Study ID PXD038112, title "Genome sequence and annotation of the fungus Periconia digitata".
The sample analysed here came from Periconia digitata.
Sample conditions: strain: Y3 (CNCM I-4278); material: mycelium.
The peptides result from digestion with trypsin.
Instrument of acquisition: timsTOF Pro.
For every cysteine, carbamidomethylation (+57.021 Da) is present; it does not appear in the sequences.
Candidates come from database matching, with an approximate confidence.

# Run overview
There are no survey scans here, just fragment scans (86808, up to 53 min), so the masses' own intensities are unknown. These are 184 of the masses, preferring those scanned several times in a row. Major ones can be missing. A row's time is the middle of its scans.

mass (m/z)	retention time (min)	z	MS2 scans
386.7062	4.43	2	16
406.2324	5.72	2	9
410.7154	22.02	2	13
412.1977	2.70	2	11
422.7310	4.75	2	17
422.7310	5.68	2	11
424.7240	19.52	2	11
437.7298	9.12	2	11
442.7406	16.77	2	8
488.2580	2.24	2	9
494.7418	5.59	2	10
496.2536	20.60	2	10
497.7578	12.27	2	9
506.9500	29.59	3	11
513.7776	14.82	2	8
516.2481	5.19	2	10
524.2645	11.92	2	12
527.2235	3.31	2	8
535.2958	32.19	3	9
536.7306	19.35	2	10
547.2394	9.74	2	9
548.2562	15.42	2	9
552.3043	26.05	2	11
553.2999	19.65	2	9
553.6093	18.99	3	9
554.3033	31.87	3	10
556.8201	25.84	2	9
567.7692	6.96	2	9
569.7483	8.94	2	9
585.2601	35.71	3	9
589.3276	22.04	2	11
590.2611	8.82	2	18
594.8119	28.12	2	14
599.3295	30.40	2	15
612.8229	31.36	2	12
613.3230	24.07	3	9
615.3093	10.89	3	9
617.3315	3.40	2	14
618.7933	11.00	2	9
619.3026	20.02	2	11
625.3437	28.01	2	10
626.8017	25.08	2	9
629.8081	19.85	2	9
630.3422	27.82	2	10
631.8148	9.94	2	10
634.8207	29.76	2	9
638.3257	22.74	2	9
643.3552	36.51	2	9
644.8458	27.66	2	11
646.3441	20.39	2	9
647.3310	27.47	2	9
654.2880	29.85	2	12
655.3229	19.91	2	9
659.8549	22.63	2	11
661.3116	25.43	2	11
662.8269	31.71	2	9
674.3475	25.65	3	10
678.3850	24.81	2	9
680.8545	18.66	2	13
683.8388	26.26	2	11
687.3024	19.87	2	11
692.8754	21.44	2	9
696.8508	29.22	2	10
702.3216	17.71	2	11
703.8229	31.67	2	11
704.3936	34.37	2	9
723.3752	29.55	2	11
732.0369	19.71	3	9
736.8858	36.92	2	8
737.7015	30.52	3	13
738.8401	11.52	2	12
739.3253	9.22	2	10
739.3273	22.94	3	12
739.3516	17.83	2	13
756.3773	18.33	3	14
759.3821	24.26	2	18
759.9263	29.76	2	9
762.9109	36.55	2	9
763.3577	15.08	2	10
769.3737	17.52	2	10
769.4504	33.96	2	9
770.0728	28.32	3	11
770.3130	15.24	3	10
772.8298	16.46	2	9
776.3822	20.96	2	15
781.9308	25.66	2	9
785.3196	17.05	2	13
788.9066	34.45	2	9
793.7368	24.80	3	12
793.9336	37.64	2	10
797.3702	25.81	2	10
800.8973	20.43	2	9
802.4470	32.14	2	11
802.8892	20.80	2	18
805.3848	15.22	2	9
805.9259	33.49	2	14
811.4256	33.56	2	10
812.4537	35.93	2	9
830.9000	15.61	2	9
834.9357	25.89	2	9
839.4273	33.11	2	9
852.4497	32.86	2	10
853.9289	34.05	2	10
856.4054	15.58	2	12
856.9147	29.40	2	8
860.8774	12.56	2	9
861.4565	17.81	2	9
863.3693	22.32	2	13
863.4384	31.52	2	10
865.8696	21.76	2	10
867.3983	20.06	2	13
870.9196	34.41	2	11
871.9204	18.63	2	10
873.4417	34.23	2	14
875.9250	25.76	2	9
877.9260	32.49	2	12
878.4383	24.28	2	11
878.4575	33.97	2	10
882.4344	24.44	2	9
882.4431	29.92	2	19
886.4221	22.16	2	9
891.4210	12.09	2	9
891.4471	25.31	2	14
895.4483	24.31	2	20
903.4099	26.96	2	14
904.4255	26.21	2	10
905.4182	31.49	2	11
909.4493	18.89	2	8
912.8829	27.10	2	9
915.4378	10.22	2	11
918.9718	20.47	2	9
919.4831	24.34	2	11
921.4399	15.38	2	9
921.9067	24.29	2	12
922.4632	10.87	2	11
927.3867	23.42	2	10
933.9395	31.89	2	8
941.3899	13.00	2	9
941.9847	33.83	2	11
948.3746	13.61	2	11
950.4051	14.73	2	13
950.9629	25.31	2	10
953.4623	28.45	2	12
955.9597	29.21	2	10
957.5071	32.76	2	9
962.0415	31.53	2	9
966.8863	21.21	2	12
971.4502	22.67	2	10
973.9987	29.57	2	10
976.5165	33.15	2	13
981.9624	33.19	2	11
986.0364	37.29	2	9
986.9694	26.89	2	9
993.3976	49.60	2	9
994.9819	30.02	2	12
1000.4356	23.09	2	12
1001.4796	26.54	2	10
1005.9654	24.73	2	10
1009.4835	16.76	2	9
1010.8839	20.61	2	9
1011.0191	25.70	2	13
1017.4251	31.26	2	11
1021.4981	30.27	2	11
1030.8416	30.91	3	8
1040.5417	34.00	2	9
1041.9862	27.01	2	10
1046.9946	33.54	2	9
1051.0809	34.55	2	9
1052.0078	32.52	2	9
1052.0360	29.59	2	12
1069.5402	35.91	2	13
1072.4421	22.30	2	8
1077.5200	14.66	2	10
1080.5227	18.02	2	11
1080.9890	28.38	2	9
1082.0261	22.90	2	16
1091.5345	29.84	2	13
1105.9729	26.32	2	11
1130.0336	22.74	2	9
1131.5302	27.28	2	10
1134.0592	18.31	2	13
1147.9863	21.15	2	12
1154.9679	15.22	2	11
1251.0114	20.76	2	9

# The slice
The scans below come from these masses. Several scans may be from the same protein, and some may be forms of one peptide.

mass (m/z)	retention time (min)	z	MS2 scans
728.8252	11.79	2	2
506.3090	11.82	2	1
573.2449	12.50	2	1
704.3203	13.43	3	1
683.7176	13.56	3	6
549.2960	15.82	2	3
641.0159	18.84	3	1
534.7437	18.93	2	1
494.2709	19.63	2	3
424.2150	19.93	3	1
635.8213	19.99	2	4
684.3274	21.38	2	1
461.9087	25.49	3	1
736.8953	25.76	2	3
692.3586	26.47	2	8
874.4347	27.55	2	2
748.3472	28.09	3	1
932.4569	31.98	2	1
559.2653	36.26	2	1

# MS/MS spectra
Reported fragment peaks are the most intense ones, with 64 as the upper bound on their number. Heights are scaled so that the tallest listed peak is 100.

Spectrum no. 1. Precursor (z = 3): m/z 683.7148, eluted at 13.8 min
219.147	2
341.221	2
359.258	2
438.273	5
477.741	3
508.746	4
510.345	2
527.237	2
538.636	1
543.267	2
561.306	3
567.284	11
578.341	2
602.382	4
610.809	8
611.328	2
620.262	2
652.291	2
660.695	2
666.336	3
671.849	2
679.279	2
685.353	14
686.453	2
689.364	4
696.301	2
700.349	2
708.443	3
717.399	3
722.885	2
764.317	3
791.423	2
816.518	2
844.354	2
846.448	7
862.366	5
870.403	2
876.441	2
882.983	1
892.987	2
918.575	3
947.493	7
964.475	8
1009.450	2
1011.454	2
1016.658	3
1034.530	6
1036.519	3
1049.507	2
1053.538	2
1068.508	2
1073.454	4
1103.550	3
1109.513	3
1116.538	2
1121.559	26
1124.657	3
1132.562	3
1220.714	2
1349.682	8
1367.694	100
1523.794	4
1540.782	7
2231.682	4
Possible identities:
- APVIKPTPLPASSTHNPPPK: 90%
Protein: ATP citrate synthase (PDIGIT_LOCUS505, A0A9W4XGA8)
Labelled peaks:
ion	m/z
y(3)	341.221
y(4)	438.273
b(12)-NH3^2	578.341
y(13)^2	671.849
y(6)	689.364
b(17)-NH3^2	846.448
y(17)-NH3^2	882.983
y(9)	964.475
y(11)	1132.562
y(15)-NH3	1523.794
y(15)	1540.782

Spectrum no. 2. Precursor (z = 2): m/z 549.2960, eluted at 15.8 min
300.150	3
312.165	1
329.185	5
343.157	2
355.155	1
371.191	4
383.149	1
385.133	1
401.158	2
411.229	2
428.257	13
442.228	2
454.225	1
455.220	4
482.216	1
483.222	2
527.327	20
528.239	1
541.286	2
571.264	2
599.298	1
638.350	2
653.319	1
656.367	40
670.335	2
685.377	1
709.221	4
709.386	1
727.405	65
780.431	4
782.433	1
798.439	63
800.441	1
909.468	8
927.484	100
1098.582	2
Possible identities:
- AVEAAEVVGPR: 99%
Protein: NADP-dependent oxidoreductase domain-containing protein (PDIGIT_LOCUS15023, A0A9W4XSD0)
Labelled peaks:
ion	m/z
b(3)	300.150
y(3)-NH3	312.165
y(3)	329.185
b(4)	371.191
y(4)-NH3	411.229
y(4)	428.257
b(5)	442.228
y(5)	527.327
b(6)	571.264
y(6)-H2O	638.350
y(6)	656.367
b(7)	670.335
y(7)-H2O	709.386
y(7)	727.405
y(8)-H2O	780.431
y(8)	798.439
y(9)-H2O	909.468
y(9)	927.484

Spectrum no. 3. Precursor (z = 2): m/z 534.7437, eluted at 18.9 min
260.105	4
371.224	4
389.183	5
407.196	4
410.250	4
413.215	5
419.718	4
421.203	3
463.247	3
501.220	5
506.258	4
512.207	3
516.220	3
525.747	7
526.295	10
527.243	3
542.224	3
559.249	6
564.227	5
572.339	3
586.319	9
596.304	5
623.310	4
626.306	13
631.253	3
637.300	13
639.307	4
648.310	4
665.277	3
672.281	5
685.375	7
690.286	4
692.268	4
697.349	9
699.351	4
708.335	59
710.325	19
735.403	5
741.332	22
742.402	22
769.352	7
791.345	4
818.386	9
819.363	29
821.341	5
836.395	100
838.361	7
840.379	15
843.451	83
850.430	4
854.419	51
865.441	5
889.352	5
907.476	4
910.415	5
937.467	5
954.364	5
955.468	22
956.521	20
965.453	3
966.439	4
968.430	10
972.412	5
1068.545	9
Possible identities:
- TMQAMVEMK: 98%
Protein: NADP-dependent oxidoreductase domain-containing protein (PDIGIT_LOCUS15023, A0A9W4XSD0)
Labelled peaks:
ion	m/z
y(3)-H2O	389.183
y(3)	407.196
y(4)	506.258
precursor-H2O^2	525.747
y(5)	637.300
y(6)	708.335
b(7)	791.345
y(7)-H2O	818.386
y(7)-NH3	819.363
y(7)	836.395

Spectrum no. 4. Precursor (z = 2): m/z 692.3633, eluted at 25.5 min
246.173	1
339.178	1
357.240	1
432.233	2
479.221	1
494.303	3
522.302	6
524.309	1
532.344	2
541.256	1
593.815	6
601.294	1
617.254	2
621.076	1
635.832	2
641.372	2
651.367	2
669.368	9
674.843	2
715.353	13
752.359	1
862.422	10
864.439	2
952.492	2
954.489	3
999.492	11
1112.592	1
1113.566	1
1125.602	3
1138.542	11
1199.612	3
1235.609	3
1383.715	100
Possible identities:
- LASLHFPADADVK: 99%
Protein: ATP citrate synthase (PDIGIT_LOCUS505, A0A9W4XGA8)
Labelled peaks:
ion	m/z
b(5)	522.302
y(6)-NH3	601.294
y(12)^2	635.832
b(6)-H2O	651.367
b(6)	669.368
y(7)	715.353
y(8)	862.422
b(9)	952.492
y(9)	999.492
y(10)	1112.592
b(11)	1138.542
y(11)	1199.612

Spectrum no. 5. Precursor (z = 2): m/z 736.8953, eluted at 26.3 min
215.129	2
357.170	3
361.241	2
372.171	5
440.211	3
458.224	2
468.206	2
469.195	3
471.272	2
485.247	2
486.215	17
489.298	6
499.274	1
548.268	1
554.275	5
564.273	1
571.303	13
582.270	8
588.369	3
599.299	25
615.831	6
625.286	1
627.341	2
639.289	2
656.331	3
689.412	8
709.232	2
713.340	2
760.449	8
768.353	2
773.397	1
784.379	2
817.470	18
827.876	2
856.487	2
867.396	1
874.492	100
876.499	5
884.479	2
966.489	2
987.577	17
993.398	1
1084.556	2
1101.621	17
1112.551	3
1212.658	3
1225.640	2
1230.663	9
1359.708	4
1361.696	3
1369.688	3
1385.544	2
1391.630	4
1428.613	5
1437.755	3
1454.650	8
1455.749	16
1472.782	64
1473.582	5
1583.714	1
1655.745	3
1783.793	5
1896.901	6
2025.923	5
Possible identities:
- LEENIGGATVQLTK: 99%
Protein: NADP-dependent oxidoreductase domain-containing protein (PDIGIT_LOCUS15023, A0A9W4XSD0)
Labelled peaks:
ion	m/z
y(3)	361.241
b(3)	372.171
a(4)	458.224
b(4)-H2O	468.206
b(4)-NH3	469.195
b(4)	486.215
y(4)	489.298
a(5)	571.303
b(5)-NH3	582.270
y(5)	588.369
b(5)	599.299
y(12)^2	615.831
b(6)-NH3	639.289
y(6)	689.412
b(7)	713.340
y(7)	760.449
b(8)	784.379
y(8)	817.470
y(9)-H2O	856.487
y(9)	874.492
b(10)-H2O	966.489
y(10)	987.577
a(11)	1084.556
y(11)	1101.621
b(11)	1112.551
y(12)-H2O	1212.658
b(12)	1225.640
y(12)	1230.663
y(13)	1359.708
precursor	1472.782

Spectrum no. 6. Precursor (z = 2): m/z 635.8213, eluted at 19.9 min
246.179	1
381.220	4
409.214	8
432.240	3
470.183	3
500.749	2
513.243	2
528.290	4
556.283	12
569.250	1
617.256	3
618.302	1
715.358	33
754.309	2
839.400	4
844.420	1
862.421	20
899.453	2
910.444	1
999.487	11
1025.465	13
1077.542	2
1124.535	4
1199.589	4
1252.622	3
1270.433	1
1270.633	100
Compared with scan 4, this peptide measures about 113.08 Da lighter. Shared peaks include that scan's y(7), y(8), y(9) and y(11). Shifted by that mass: that scan's b(5) to 409.214 (b(4) here), b(6) to 556.283 (b(5) here), b(9) to 839.400 (b(8) here), b(11) to 1025.465 (b(10) here).
Possible identities:
- ASLHFPADADVK: 99%
Protein: ATP citrate synthase (PDIGIT_LOCUS505, A0A9W4XGA8)
Labelled peaks:
ion	m/z
y(2)	246.179
a(4)	381.220
b(4)	409.214
y(4)	432.240
int. PADAD	470.183
b(10)^2	513.243
a(5)	528.290
b(5)	556.283
int. PADADV	569.250
y(6)	618.302
y(7)	715.358
b(8)	839.400
y(8)-H2O	844.420
y(8)	862.421
b(9)	910.444
y(9)	999.487
b(10)	1025.465
b(11)	1124.535
y(11)	1199.589
precursor	1270.633

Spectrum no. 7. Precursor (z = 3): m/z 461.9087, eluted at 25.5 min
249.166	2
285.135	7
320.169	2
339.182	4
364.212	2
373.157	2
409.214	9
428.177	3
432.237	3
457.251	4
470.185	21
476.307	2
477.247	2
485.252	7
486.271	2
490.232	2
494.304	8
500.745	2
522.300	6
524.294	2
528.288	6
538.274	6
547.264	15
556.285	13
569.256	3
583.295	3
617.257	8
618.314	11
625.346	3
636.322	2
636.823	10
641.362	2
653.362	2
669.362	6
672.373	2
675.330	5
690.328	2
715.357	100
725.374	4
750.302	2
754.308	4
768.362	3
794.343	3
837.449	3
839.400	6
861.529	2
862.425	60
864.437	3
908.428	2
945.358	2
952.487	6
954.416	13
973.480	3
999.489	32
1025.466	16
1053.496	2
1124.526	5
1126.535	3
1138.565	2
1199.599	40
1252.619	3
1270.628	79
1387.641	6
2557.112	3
The same neutral mass as scan 4, in a different charge state and at about the same time. Recurring here: scan 4's b(5), b(6), b(9), b(11), y(7), y(8), y(9) and y(11).
Possible identities:
- LASLHFPADADVK: 99%
Protein: ATP citrate synthase (PDIGIT_LOCUS505, A0A9W4XGA8)
Labelled peaks:
ion	m/z
int. HF	285.135
int. ASLH	409.214
y(4)	432.237
int. PADAD	470.185
a(5)	494.304
b(5)	522.300
y(5)	547.264
int. PADADV	569.256
y(6)	618.314
b(6)	669.362
y(7)	715.357
b(8)	837.449
y(8)	862.425
b(9)	952.487
y(9)	999.489
b(11)	1138.565
y(11)	1199.599
y(12)-H2O	1252.619
y(12)	1270.628

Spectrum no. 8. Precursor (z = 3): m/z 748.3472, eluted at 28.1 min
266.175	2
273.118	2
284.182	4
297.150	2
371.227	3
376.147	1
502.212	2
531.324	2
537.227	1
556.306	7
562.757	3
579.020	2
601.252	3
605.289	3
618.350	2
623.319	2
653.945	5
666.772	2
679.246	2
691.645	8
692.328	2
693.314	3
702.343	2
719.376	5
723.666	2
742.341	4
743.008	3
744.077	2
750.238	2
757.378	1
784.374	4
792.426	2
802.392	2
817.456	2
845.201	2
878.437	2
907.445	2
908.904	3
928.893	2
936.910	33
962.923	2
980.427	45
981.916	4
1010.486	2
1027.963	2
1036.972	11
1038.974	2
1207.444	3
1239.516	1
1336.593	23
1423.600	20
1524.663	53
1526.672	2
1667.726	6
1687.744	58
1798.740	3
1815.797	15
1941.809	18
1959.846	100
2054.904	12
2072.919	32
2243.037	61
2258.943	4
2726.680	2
Possible identities:
- GLISGQYTSPDDFEDSDIRK: 99%
Protein: NADP-dependent oxidoreductase domain-containing protein (PDIGIT_LOCUS15023, A0A9W4XSD0)
Labelled peaks:
ion	m/z
int. SGQ	273.118
b(4)	371.227
y(4)	531.324
b(6)	556.306
y(9)^2	562.757
y(5)	618.350
y(18)^3	691.645
b(7)-NH3	702.343
b(7)	719.376
precursor-H2O^3	742.341
b(8)-H2O	802.392
b(9)	907.445
y(16)^2	936.910
y(17)^2	980.427
y(18)-H2O^2	1027.963
y(18)^2	1036.972
y(11)	1336.593
y(12)	1423.600
y(13)	1524.663
y(14)	1687.744
y(15)-NH3	1798.740
y(15)	1815.797
y(17)-H2O	1941.809
y(17)	1959.846
y(18)-H2O	2054.904
y(18)	2072.919
precursor	2243.037

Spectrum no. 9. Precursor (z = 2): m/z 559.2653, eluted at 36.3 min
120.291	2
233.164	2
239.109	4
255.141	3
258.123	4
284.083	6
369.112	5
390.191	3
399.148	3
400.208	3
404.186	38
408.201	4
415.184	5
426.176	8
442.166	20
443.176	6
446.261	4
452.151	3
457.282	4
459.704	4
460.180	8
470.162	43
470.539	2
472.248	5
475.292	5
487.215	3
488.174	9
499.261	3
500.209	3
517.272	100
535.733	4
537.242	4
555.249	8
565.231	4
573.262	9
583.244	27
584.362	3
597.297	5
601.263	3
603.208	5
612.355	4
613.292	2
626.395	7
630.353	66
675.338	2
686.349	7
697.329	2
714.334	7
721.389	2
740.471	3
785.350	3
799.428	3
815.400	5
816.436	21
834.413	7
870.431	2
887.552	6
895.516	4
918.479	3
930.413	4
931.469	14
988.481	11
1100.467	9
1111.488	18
Possible identities:
- EGDWILFTH: 99%
Protein: ATP citrate synthase (PDIGIT_LOCUS505, A0A9W4XGA8)
Labelled peaks:
ion	m/z
y(2)-H2O	239.109
b(3)-H2O	284.083
y(3)	404.186
a(4)	460.180
b(4)-H2O	470.162
b(4)	488.174
y(4)-H2O	499.261
y(4)	517.272
a(5)	573.262
b(5)-H2O	583.244
b(5)	601.263
y(5)-H2O	612.355
y(5)	630.353
a(6)	686.349
b(6)	714.334
y(6)	816.436
y(7)	931.469
y(8)	988.481

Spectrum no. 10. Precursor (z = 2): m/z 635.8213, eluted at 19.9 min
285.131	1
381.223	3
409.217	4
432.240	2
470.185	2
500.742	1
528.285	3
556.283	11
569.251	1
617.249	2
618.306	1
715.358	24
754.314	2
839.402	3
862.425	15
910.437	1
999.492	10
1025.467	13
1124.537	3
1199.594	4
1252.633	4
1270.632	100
Same precursor as scan 6 and at about the same time. Recurring here: that scan's b(10), b(11), y(4), y(6), y(7), y(8), y(9) and y(11).
Possible identities:
- ASLHFPADADVK: 99%
Protein: ATP citrate synthase (PDIGIT_LOCUS505, A0A9W4XGA8)
Labelled peaks:
ion	m/z
int. HF	285.131
a(4)	381.223
b(4)	409.217
y(4)	432.240
int. PADAD	470.185
b(5)	556.283
int. PADADV	569.251
y(6)	618.306
y(7)	715.358
b(8)	839.402
y(8)	862.425
b(9)	910.437
y(9)	999.492
b(10)	1025.467
b(11)	1124.537
y(11)	1199.594
precursor	1270.632

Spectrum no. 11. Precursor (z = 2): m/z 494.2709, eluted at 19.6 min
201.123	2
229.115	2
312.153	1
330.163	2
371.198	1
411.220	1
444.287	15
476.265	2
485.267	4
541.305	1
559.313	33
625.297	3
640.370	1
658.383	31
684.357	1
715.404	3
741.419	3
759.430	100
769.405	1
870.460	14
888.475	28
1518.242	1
Possible identities:
- VETVDGVLR: 99%
Protein: ATP citrate synthase (PDIGIT_LOCUS505, A0A9W4XGA8)
Labelled peaks:
ion	m/z
a(2)	201.123
b(2)	229.115
b(3)-H2O	312.153
b(3)	330.163
b(4)-H2O	411.220
y(4)	444.287
precursor-H2O^2	485.267
y(5)-H2O	541.305
y(5)	559.313
y(6)-H2O	640.370
y(6)	658.383
y(7)-H2O	741.419
y(7)	759.430
y(8)-H2O	870.460
y(8)	888.475

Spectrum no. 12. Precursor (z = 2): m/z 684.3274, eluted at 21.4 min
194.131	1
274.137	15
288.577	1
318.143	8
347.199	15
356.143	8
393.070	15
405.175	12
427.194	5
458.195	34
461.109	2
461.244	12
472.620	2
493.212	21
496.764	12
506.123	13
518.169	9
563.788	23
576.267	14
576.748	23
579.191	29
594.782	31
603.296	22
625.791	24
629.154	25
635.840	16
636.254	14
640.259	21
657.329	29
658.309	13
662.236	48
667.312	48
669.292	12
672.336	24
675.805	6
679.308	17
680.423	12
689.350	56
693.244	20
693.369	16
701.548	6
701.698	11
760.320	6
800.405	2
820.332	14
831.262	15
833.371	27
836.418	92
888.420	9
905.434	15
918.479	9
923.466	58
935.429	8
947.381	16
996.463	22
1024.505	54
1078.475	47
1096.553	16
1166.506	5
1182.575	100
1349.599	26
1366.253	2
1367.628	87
Possible identities:
- GQSATSFIDNATR: 99%
Protein: Uncharacterized protein (PDIGIT_LOCUS5472, A0A9W4UCY3)
Labelled peaks:
ion	m/z
y(3)	347.199
b(5)-H2O	427.194
y(4)	461.244
y(5)	576.267
y(6)-NH3	672.336
precursor-NH3^2	675.805
b(7)	679.308
y(6)	689.350
y(7)	836.418
y(8)-H2O	905.434
y(8)	923.466
y(9)	1024.505
y(11)	1182.575

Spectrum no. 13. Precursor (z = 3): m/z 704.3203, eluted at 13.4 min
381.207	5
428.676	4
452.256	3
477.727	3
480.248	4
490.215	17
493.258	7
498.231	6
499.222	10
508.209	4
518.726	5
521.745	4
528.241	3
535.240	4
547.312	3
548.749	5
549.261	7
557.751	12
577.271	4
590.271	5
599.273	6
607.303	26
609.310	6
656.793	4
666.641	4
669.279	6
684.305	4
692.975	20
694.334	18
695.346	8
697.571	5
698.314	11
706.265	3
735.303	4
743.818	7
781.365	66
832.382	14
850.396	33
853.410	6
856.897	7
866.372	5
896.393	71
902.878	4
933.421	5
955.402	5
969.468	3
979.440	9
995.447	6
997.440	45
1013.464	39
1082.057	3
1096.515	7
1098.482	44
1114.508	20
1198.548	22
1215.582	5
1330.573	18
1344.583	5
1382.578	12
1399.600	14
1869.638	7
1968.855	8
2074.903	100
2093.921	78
Possible identities:
- AAVTHPDGTYTTDSSPEYAK: 99%
Protein: NADP-dependent oxidoreductase domain-containing protein (PDIGIT_LOCUS15023, A0A9W4XSD0)
Labelled peaks:
ion	m/z
y(3)	381.207
a(5)	452.256
b(5)	480.248
y(9)-H2O^2	490.215
b(10)-H2O^2	498.231
y(9)^2	499.222
b(11)-H2O^2	548.749
b(11)^2	557.751
y(5)-NH3	590.271
b(12)-H2O^2	599.273
y(5)	607.303
b(13)-H2O^2	656.793
y(6)	694.334
precursor-H2O^3	698.314
b(15)-H2O^2	743.818
y(7)	781.365
b(9)-H2O	832.382
b(9)	850.396
y(8)	896.393
y(9)-H2O	979.440
b(10)-H2O	995.447
y(9)	997.440
b(10)	1013.464
b(11)-H2O	1096.515
y(10)	1098.482
b(11)	1114.508
b(13)	1330.573
y(12)-H2O	1344.583
b(14)-H2O	1399.600
y(18)	1968.855

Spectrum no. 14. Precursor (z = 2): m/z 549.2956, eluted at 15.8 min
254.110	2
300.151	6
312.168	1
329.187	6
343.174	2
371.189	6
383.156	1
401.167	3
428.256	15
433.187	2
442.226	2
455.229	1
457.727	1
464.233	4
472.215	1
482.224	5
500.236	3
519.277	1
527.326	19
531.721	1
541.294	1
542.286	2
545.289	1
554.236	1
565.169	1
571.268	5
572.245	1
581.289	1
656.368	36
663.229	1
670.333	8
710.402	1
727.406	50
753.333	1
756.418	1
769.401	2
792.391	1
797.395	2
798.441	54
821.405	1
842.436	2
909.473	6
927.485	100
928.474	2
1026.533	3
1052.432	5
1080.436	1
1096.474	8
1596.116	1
The same precursor as scan 2 and at about the same time. Shared peaks include scan 2's b(7), y(3), y(4), y(5), y(6), y(7), y(8) and y(9).
Possible identities:
- AVEAAEVVGPR: 99%
Protein: NADP-dependent oxidoreductase domain-containing protein (PDIGIT_LOCUS15023, A0A9W4XSD0)
Labelled peaks:
ion	m/z
b(3)	300.151
y(3)-NH3	312.168
y(3)	329.187
b(4)	371.189
y(4)	428.256
b(5)	442.226
y(5)	527.326
b(6)	571.268
y(6)	656.368
b(7)	670.333
y(7)	727.406
b(8)	769.401
y(8)	798.441
y(9)-H2O	909.473
y(9)	927.485

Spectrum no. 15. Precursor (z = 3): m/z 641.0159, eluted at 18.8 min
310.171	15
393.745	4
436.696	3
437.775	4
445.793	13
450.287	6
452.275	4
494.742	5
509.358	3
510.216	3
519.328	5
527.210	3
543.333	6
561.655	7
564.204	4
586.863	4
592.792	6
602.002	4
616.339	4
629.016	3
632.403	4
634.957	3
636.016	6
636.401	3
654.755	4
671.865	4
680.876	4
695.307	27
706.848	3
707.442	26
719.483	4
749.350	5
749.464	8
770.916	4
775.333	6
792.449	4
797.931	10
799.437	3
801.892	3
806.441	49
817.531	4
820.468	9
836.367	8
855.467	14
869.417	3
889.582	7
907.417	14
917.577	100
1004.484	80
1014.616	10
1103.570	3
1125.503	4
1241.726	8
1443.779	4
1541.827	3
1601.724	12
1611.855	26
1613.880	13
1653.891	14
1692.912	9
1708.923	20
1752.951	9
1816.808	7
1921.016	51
Against scan 1, this peptide measures about 128.10 Da lighter. Moved by the same mass: that scan's y(4) to 310.171 (y(3) here), y(9) to 836.367 (y(8) here), y(11) to 1004.484 (y(10) here).
Possible identities:
- APVIKPTPLPASSTHNPPP: 99%
Protein: ATP citrate synthase (PDIGIT_LOCUS505, A0A9W4XGA8)
Labelled peaks:
ion	m/z
y(3)	310.171
b(8)-H2O^2	393.745
b(9)-H2O^2	450.287
b(11)^2	543.333
b(12)^2	586.863
int. PVIKPT	636.401
y(14)^2	706.848
b(7)	707.442
y(7)	749.350
y(15)^2	770.916
b(16)-NH3^2	797.931
b(16)^2	806.441
y(8)	836.367
a(9)	889.582
y(9)	907.417
b(9)	917.577
y(10)	1004.484
b(10)	1014.616
b(13)-H2O	1241.726
b(16)	1611.855
y(16)	1653.891
b(17)	1708.923
y(17)	1752.951

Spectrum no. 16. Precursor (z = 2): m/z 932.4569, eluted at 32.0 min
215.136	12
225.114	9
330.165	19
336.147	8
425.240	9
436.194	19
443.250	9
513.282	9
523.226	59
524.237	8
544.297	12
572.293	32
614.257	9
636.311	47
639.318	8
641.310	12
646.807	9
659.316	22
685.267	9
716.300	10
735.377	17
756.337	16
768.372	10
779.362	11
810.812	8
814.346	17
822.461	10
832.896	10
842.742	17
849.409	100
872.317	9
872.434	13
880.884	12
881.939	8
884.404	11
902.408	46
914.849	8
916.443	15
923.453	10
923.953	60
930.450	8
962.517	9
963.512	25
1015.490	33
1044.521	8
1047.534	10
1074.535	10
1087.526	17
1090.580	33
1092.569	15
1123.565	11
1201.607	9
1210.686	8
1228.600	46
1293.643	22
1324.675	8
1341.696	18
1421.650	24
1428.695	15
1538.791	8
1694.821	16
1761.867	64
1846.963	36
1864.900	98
Possible identities:
- SLEIESDQINVLSTCR: 99%
Protein: NADP-dependent oxidoreductase domain-containing protein (PDIGIT_LOCUS15023, A0A9W4XSD0)
Labelled peaks:
ion	m/z
b(3)	330.165
b(4)-H2O	425.240
y(3)	436.194
b(4)	443.250
y(4)	523.226
a(5)	544.297
b(5)	572.293
y(5)	636.311
b(6)-H2O	641.310
y(11)^2	646.807
b(6)	659.316
y(6)	735.377
b(7)-H2O	756.337
y(7)	849.409
b(8)-H2O	884.404
b(8)	902.408
precursor-H2O^2	923.453
precursor-NH3^2	923.953
y(8)	962.517
b(9)	1015.490
y(9)	1090.580
b(11)	1228.600
b(12)-NH3	1324.675
b(12)	1341.696
y(12)	1421.650
b(13)	1428.695

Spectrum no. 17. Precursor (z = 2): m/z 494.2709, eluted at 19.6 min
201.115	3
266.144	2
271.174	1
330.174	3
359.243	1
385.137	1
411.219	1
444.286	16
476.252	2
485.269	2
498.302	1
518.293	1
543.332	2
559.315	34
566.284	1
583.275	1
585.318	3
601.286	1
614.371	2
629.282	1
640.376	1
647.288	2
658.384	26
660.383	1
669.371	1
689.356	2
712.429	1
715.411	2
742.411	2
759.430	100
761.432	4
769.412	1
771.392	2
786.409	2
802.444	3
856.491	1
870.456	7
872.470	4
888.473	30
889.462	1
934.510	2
Same precursor as scan 11 and at about the same time. The peaks in common include that scan's y(4), y(5), y(6), y(7) and y(8).
Possible identities:
- VETVDGVLR: 99%
Protein: ATP citrate synthase (PDIGIT_LOCUS505, A0A9W4XGA8)
Labelled peaks:
ion	m/z
y(2)-NH3	271.174
b(4)-H2O	411.219
y(4)	444.286
precursor-H2O^2	485.269
y(5)	559.315
y(6)-H2O	640.376
y(6)	658.384
y(7)-NH3	742.411
y(7)	759.430
y(8)-H2O	870.456
y(8)	888.473

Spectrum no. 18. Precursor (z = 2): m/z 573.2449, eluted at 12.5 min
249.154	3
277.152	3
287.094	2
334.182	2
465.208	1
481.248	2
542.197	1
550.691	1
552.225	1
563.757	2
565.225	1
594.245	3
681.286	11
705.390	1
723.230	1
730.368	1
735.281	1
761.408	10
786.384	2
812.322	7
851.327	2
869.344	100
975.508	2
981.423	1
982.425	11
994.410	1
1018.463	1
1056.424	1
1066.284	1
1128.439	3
Possible identities:
- YIGMSECSAK: 99%
Protein: NADP-dependent oxidoreductase domain-containing protein (PDIGIT_LOCUS15023, A0A9W4XSD0)
Labelled peaks:
ion	m/z
a(2)	249.154
b(2)	277.152
b(4)	465.208
y(5)	594.245
b(6)	681.286
y(7)	812.322
y(8)-H2O	851.327
y(8)	869.344
y(9)	982.425

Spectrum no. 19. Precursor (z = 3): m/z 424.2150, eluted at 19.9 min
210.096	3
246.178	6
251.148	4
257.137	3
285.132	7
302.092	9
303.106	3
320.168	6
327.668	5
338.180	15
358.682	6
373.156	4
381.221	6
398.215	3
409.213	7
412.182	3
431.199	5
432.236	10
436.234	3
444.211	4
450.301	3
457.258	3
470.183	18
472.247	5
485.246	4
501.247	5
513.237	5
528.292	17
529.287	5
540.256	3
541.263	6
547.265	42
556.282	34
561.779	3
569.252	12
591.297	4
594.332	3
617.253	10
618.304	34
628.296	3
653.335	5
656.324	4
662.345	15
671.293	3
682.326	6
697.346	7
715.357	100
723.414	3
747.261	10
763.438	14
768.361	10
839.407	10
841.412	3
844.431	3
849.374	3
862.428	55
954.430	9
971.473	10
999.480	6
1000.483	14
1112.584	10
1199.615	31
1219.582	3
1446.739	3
The same neutral mass as scan 6, in a different charge state and at about the same time. Shared peaks include scan 6's b(10)^2, y(2), y(4), y(6), y(7), y(8), y(9) and y(11).
Possible identities:
- ASLHFPADADVK: 99%
Protein: ATP citrate synthase (PDIGIT_LOCUS505, A0A9W4XGA8)
Labelled peaks:
ion	m/z
y(2)	246.178
int. LH	251.148
int. HF-CO	257.137
int. HF	285.132
int. SLH-H2O	320.168
int. SLH	338.180
a(4)	381.221
int. LHF	398.215
b(4)	409.213
y(4)	432.236
int. PADAD	470.183
int. SLHF	485.246
b(10)^2	513.237
a(5)	528.292
y(5)	547.265
b(5)	556.282
int. PADADV	569.252
y(11)-H2O^2	591.297
y(6)	618.304
b(6)	653.335
y(7)-H2O	697.346
y(7)	715.357
b(8)	839.407
y(8)-H2O	844.431
y(8)	862.428
y(9)	999.480
y(10)	1112.584
y(11)	1199.615

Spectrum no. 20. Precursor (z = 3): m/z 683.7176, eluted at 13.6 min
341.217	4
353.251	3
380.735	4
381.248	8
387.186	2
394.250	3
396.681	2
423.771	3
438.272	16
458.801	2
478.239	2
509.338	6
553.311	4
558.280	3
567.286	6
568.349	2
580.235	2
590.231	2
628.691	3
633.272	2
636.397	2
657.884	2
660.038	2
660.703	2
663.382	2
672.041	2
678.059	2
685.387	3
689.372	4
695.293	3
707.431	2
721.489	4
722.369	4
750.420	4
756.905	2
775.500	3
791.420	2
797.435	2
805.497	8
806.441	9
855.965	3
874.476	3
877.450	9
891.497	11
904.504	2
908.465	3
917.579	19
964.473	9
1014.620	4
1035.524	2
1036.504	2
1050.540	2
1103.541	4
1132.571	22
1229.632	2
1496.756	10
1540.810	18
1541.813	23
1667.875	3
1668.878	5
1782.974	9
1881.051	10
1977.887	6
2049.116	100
Same precursor as scan 1 and at about the same time. The peaks in common include that scan's y(3), y(4), y(6), y(9), y(11) and y(15).
Possible identities:
- APVIKPTPLPASSTHNPPPK: 99%
Protein: ATP citrate synthase (PDIGIT_LOCUS505, A0A9W4XGA8)
Labelled peaks:
ion	m/z
y(3)	341.217
a(4)	353.251
b(4)	381.248
y(4)	438.272
b(5)	509.338
y(11)-NH3^2	558.280
y(19)^3	660.038
y(6)	689.372
b(7)	707.431
y(14)^2	722.369
b(16)-H2O^2	797.435
b(16)^2	806.441
y(8)	877.450
y(17)^2	891.497
b(9)	917.579
y(9)	964.473
b(10)	1014.620
y(10)	1035.524
y(11)	1132.571
y(15)	1540.810
y(15) iso1	1541.813
y(16)	1668.878
y(18)	1881.051

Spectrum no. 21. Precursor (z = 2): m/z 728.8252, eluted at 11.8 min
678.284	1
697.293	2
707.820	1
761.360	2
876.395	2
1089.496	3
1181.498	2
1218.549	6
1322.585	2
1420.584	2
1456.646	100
Possible identities:
- THEGGVDVGDVDEK: 90%
Protein: ATP citrate synthase (PDIGIT_LOCUS505, A0A9W4XGA8)
Labelled peaks:
ion	m/z
b(7)-H2O	678.284
y(7)	761.360
y(8)	876.395
y(11)	1089.496
b(12)	1181.498
y(12)	1218.549
precursor	1456.646

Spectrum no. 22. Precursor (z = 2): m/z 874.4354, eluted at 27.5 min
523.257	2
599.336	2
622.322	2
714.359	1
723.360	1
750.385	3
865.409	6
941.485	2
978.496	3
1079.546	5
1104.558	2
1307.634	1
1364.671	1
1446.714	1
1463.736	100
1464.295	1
Possible identities:
- VQGRKPMGGNSSRM[Oxidation]AR: 45%
- VQGRKPM[Oxidation]GGNSSRMAR: 10%
Too few site-determining ions to place the modification firmly.
Protein: Zn(2)-C6 fungal-type domain-containing protein (PDIGIT_LOCUS8945, A0A9W4XWE0), if the peptide is right
Labelled peaks (first sequence):
ion	m/z
y(6)	723.360
y(12)	1307.634
y(13)-NH3	1446.714
y(13)	1463.736

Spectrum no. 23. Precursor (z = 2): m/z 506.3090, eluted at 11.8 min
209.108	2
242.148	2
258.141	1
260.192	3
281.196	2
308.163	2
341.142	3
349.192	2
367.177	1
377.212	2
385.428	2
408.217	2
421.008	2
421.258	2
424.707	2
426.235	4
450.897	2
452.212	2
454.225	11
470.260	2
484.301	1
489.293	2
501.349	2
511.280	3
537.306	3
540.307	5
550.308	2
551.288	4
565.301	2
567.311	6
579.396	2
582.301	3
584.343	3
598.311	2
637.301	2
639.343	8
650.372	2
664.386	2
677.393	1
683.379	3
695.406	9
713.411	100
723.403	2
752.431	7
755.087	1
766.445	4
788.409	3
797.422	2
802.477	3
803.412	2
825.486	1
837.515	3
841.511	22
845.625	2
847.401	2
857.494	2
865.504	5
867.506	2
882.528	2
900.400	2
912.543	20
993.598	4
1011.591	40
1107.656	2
Possible identities:
- VAKPDQLIK: 99%
Protein: ATP citrate synthase (PDIGIT_LOCUS505, A0A9W4XGA8)
Labelled peaks:
ion	m/z
int. QL	242.148
y(2)	260.192
b(3)-H2O	281.196
int. PDQ	341.142
y(7)^2	421.258
int. PDQL	454.225
int. DQLI	470.260
y(4)-NH3	484.301
y(4)	501.349
b(5)	511.280
int. PDQLI	567.311
b(6)	639.343
y(6)-H2O	695.406
y(6)	713.411
b(7)	752.431
a(8)	837.515
y(7)	841.511
b(8)	865.504
y(8)	912.543

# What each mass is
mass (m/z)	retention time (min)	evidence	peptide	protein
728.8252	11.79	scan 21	THEGGVDVGDVDEK	ATP citrate synthase (A0A9W4XGA8)
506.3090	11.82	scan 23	VAKPDQLIK	ATP citrate synthase (A0A9W4XGA8)
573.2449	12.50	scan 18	YIGMSECSAK	NADP-dependent oxidoreductase domain-containing protein (A0A9W4XSD0)
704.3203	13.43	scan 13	AAVTHPDGTYTTDSSPEYAK	NADP-dependent oxidoreductase domain-containing protein (A0A9W4XSD0)
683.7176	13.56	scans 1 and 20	APVIKPTPLPASSTHNPPPK	ATP citrate synthase (A0A9W4XGA8)
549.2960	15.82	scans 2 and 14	AVEAAEVVGPR	NADP-dependent oxidoreductase domain-containing protein (A0A9W4XSD0)
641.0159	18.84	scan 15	APVIKPTPLPASSTHNPPP	ATP citrate synthase (A0A9W4XGA8)
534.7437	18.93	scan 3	TMQAMVEMK	NADP-dependent oxidoreductase domain-containing protein (A0A9W4XSD0)
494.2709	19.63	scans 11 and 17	VETVDGVLR	ATP citrate synthase (A0A9W4XGA8)
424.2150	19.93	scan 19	ASLHFPADADVK	ATP citrate synthase (A0A9W4XGA8)
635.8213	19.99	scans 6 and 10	ASLHFPADADVK	ATP citrate synthase (A0A9W4XGA8)
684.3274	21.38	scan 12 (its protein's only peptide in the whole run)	GQSATSFIDNATR	Uncharacterized protein (A0A9W4UCY3) (rests on one peptide)
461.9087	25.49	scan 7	LASLHFPADADVK	ATP citrate synthase (A0A9W4XGA8)
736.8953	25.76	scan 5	LEENIGGATVQLTK	NADP-dependent oxidoreductase domain-containing protein (A0A9W4XSD0)
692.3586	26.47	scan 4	LASLHFPADADVK	ATP citrate synthase (A0A9W4XGA8)
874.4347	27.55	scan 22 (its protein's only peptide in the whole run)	VQGRKPMGGNSSRM[Oxidation]AR (only a guess)	Zn(2)-C6 fungal-type domain-containing protein (A0A9W4XWE0), if the peptide is right (rests on one peptide)
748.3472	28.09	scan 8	GLISGQYTSPDDFEDSDIRK	NADP-dependent oxidoreductase domain-containing protein (A0A9W4XSD0)
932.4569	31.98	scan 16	SLEIESDQINVLSTCR	NADP-dependent oxidoreductase domain-containing protein (A0A9W4XSD0)
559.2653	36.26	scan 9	EGDWILFTH	ATP citrate synthase (A0A9W4XGA8)

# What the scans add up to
- Scans 1, 4, 6, 7, 9, 10, 11, 15, 17, 19, 20, 21 and 23: 8 peptides of ATP citrate synthase (PDIGIT_LOCUS505, A0A9W4XGA8). These scans cover residues 225-257, 278-286, 317-325 and 350-370 of its 688 residues.
- Scans 2, 3, 5, 8, 13, 14, 16 and 18: 7 peptides of NADP-dependent oxidoreductase domain-containing protein (PDIGIT_LOCUS15023, A0A9W4XSD0). These scans cover residues 87-106, 138-146, 153-162, 184-199, 214-233, 291-304 and 313-323 of its 339 residues.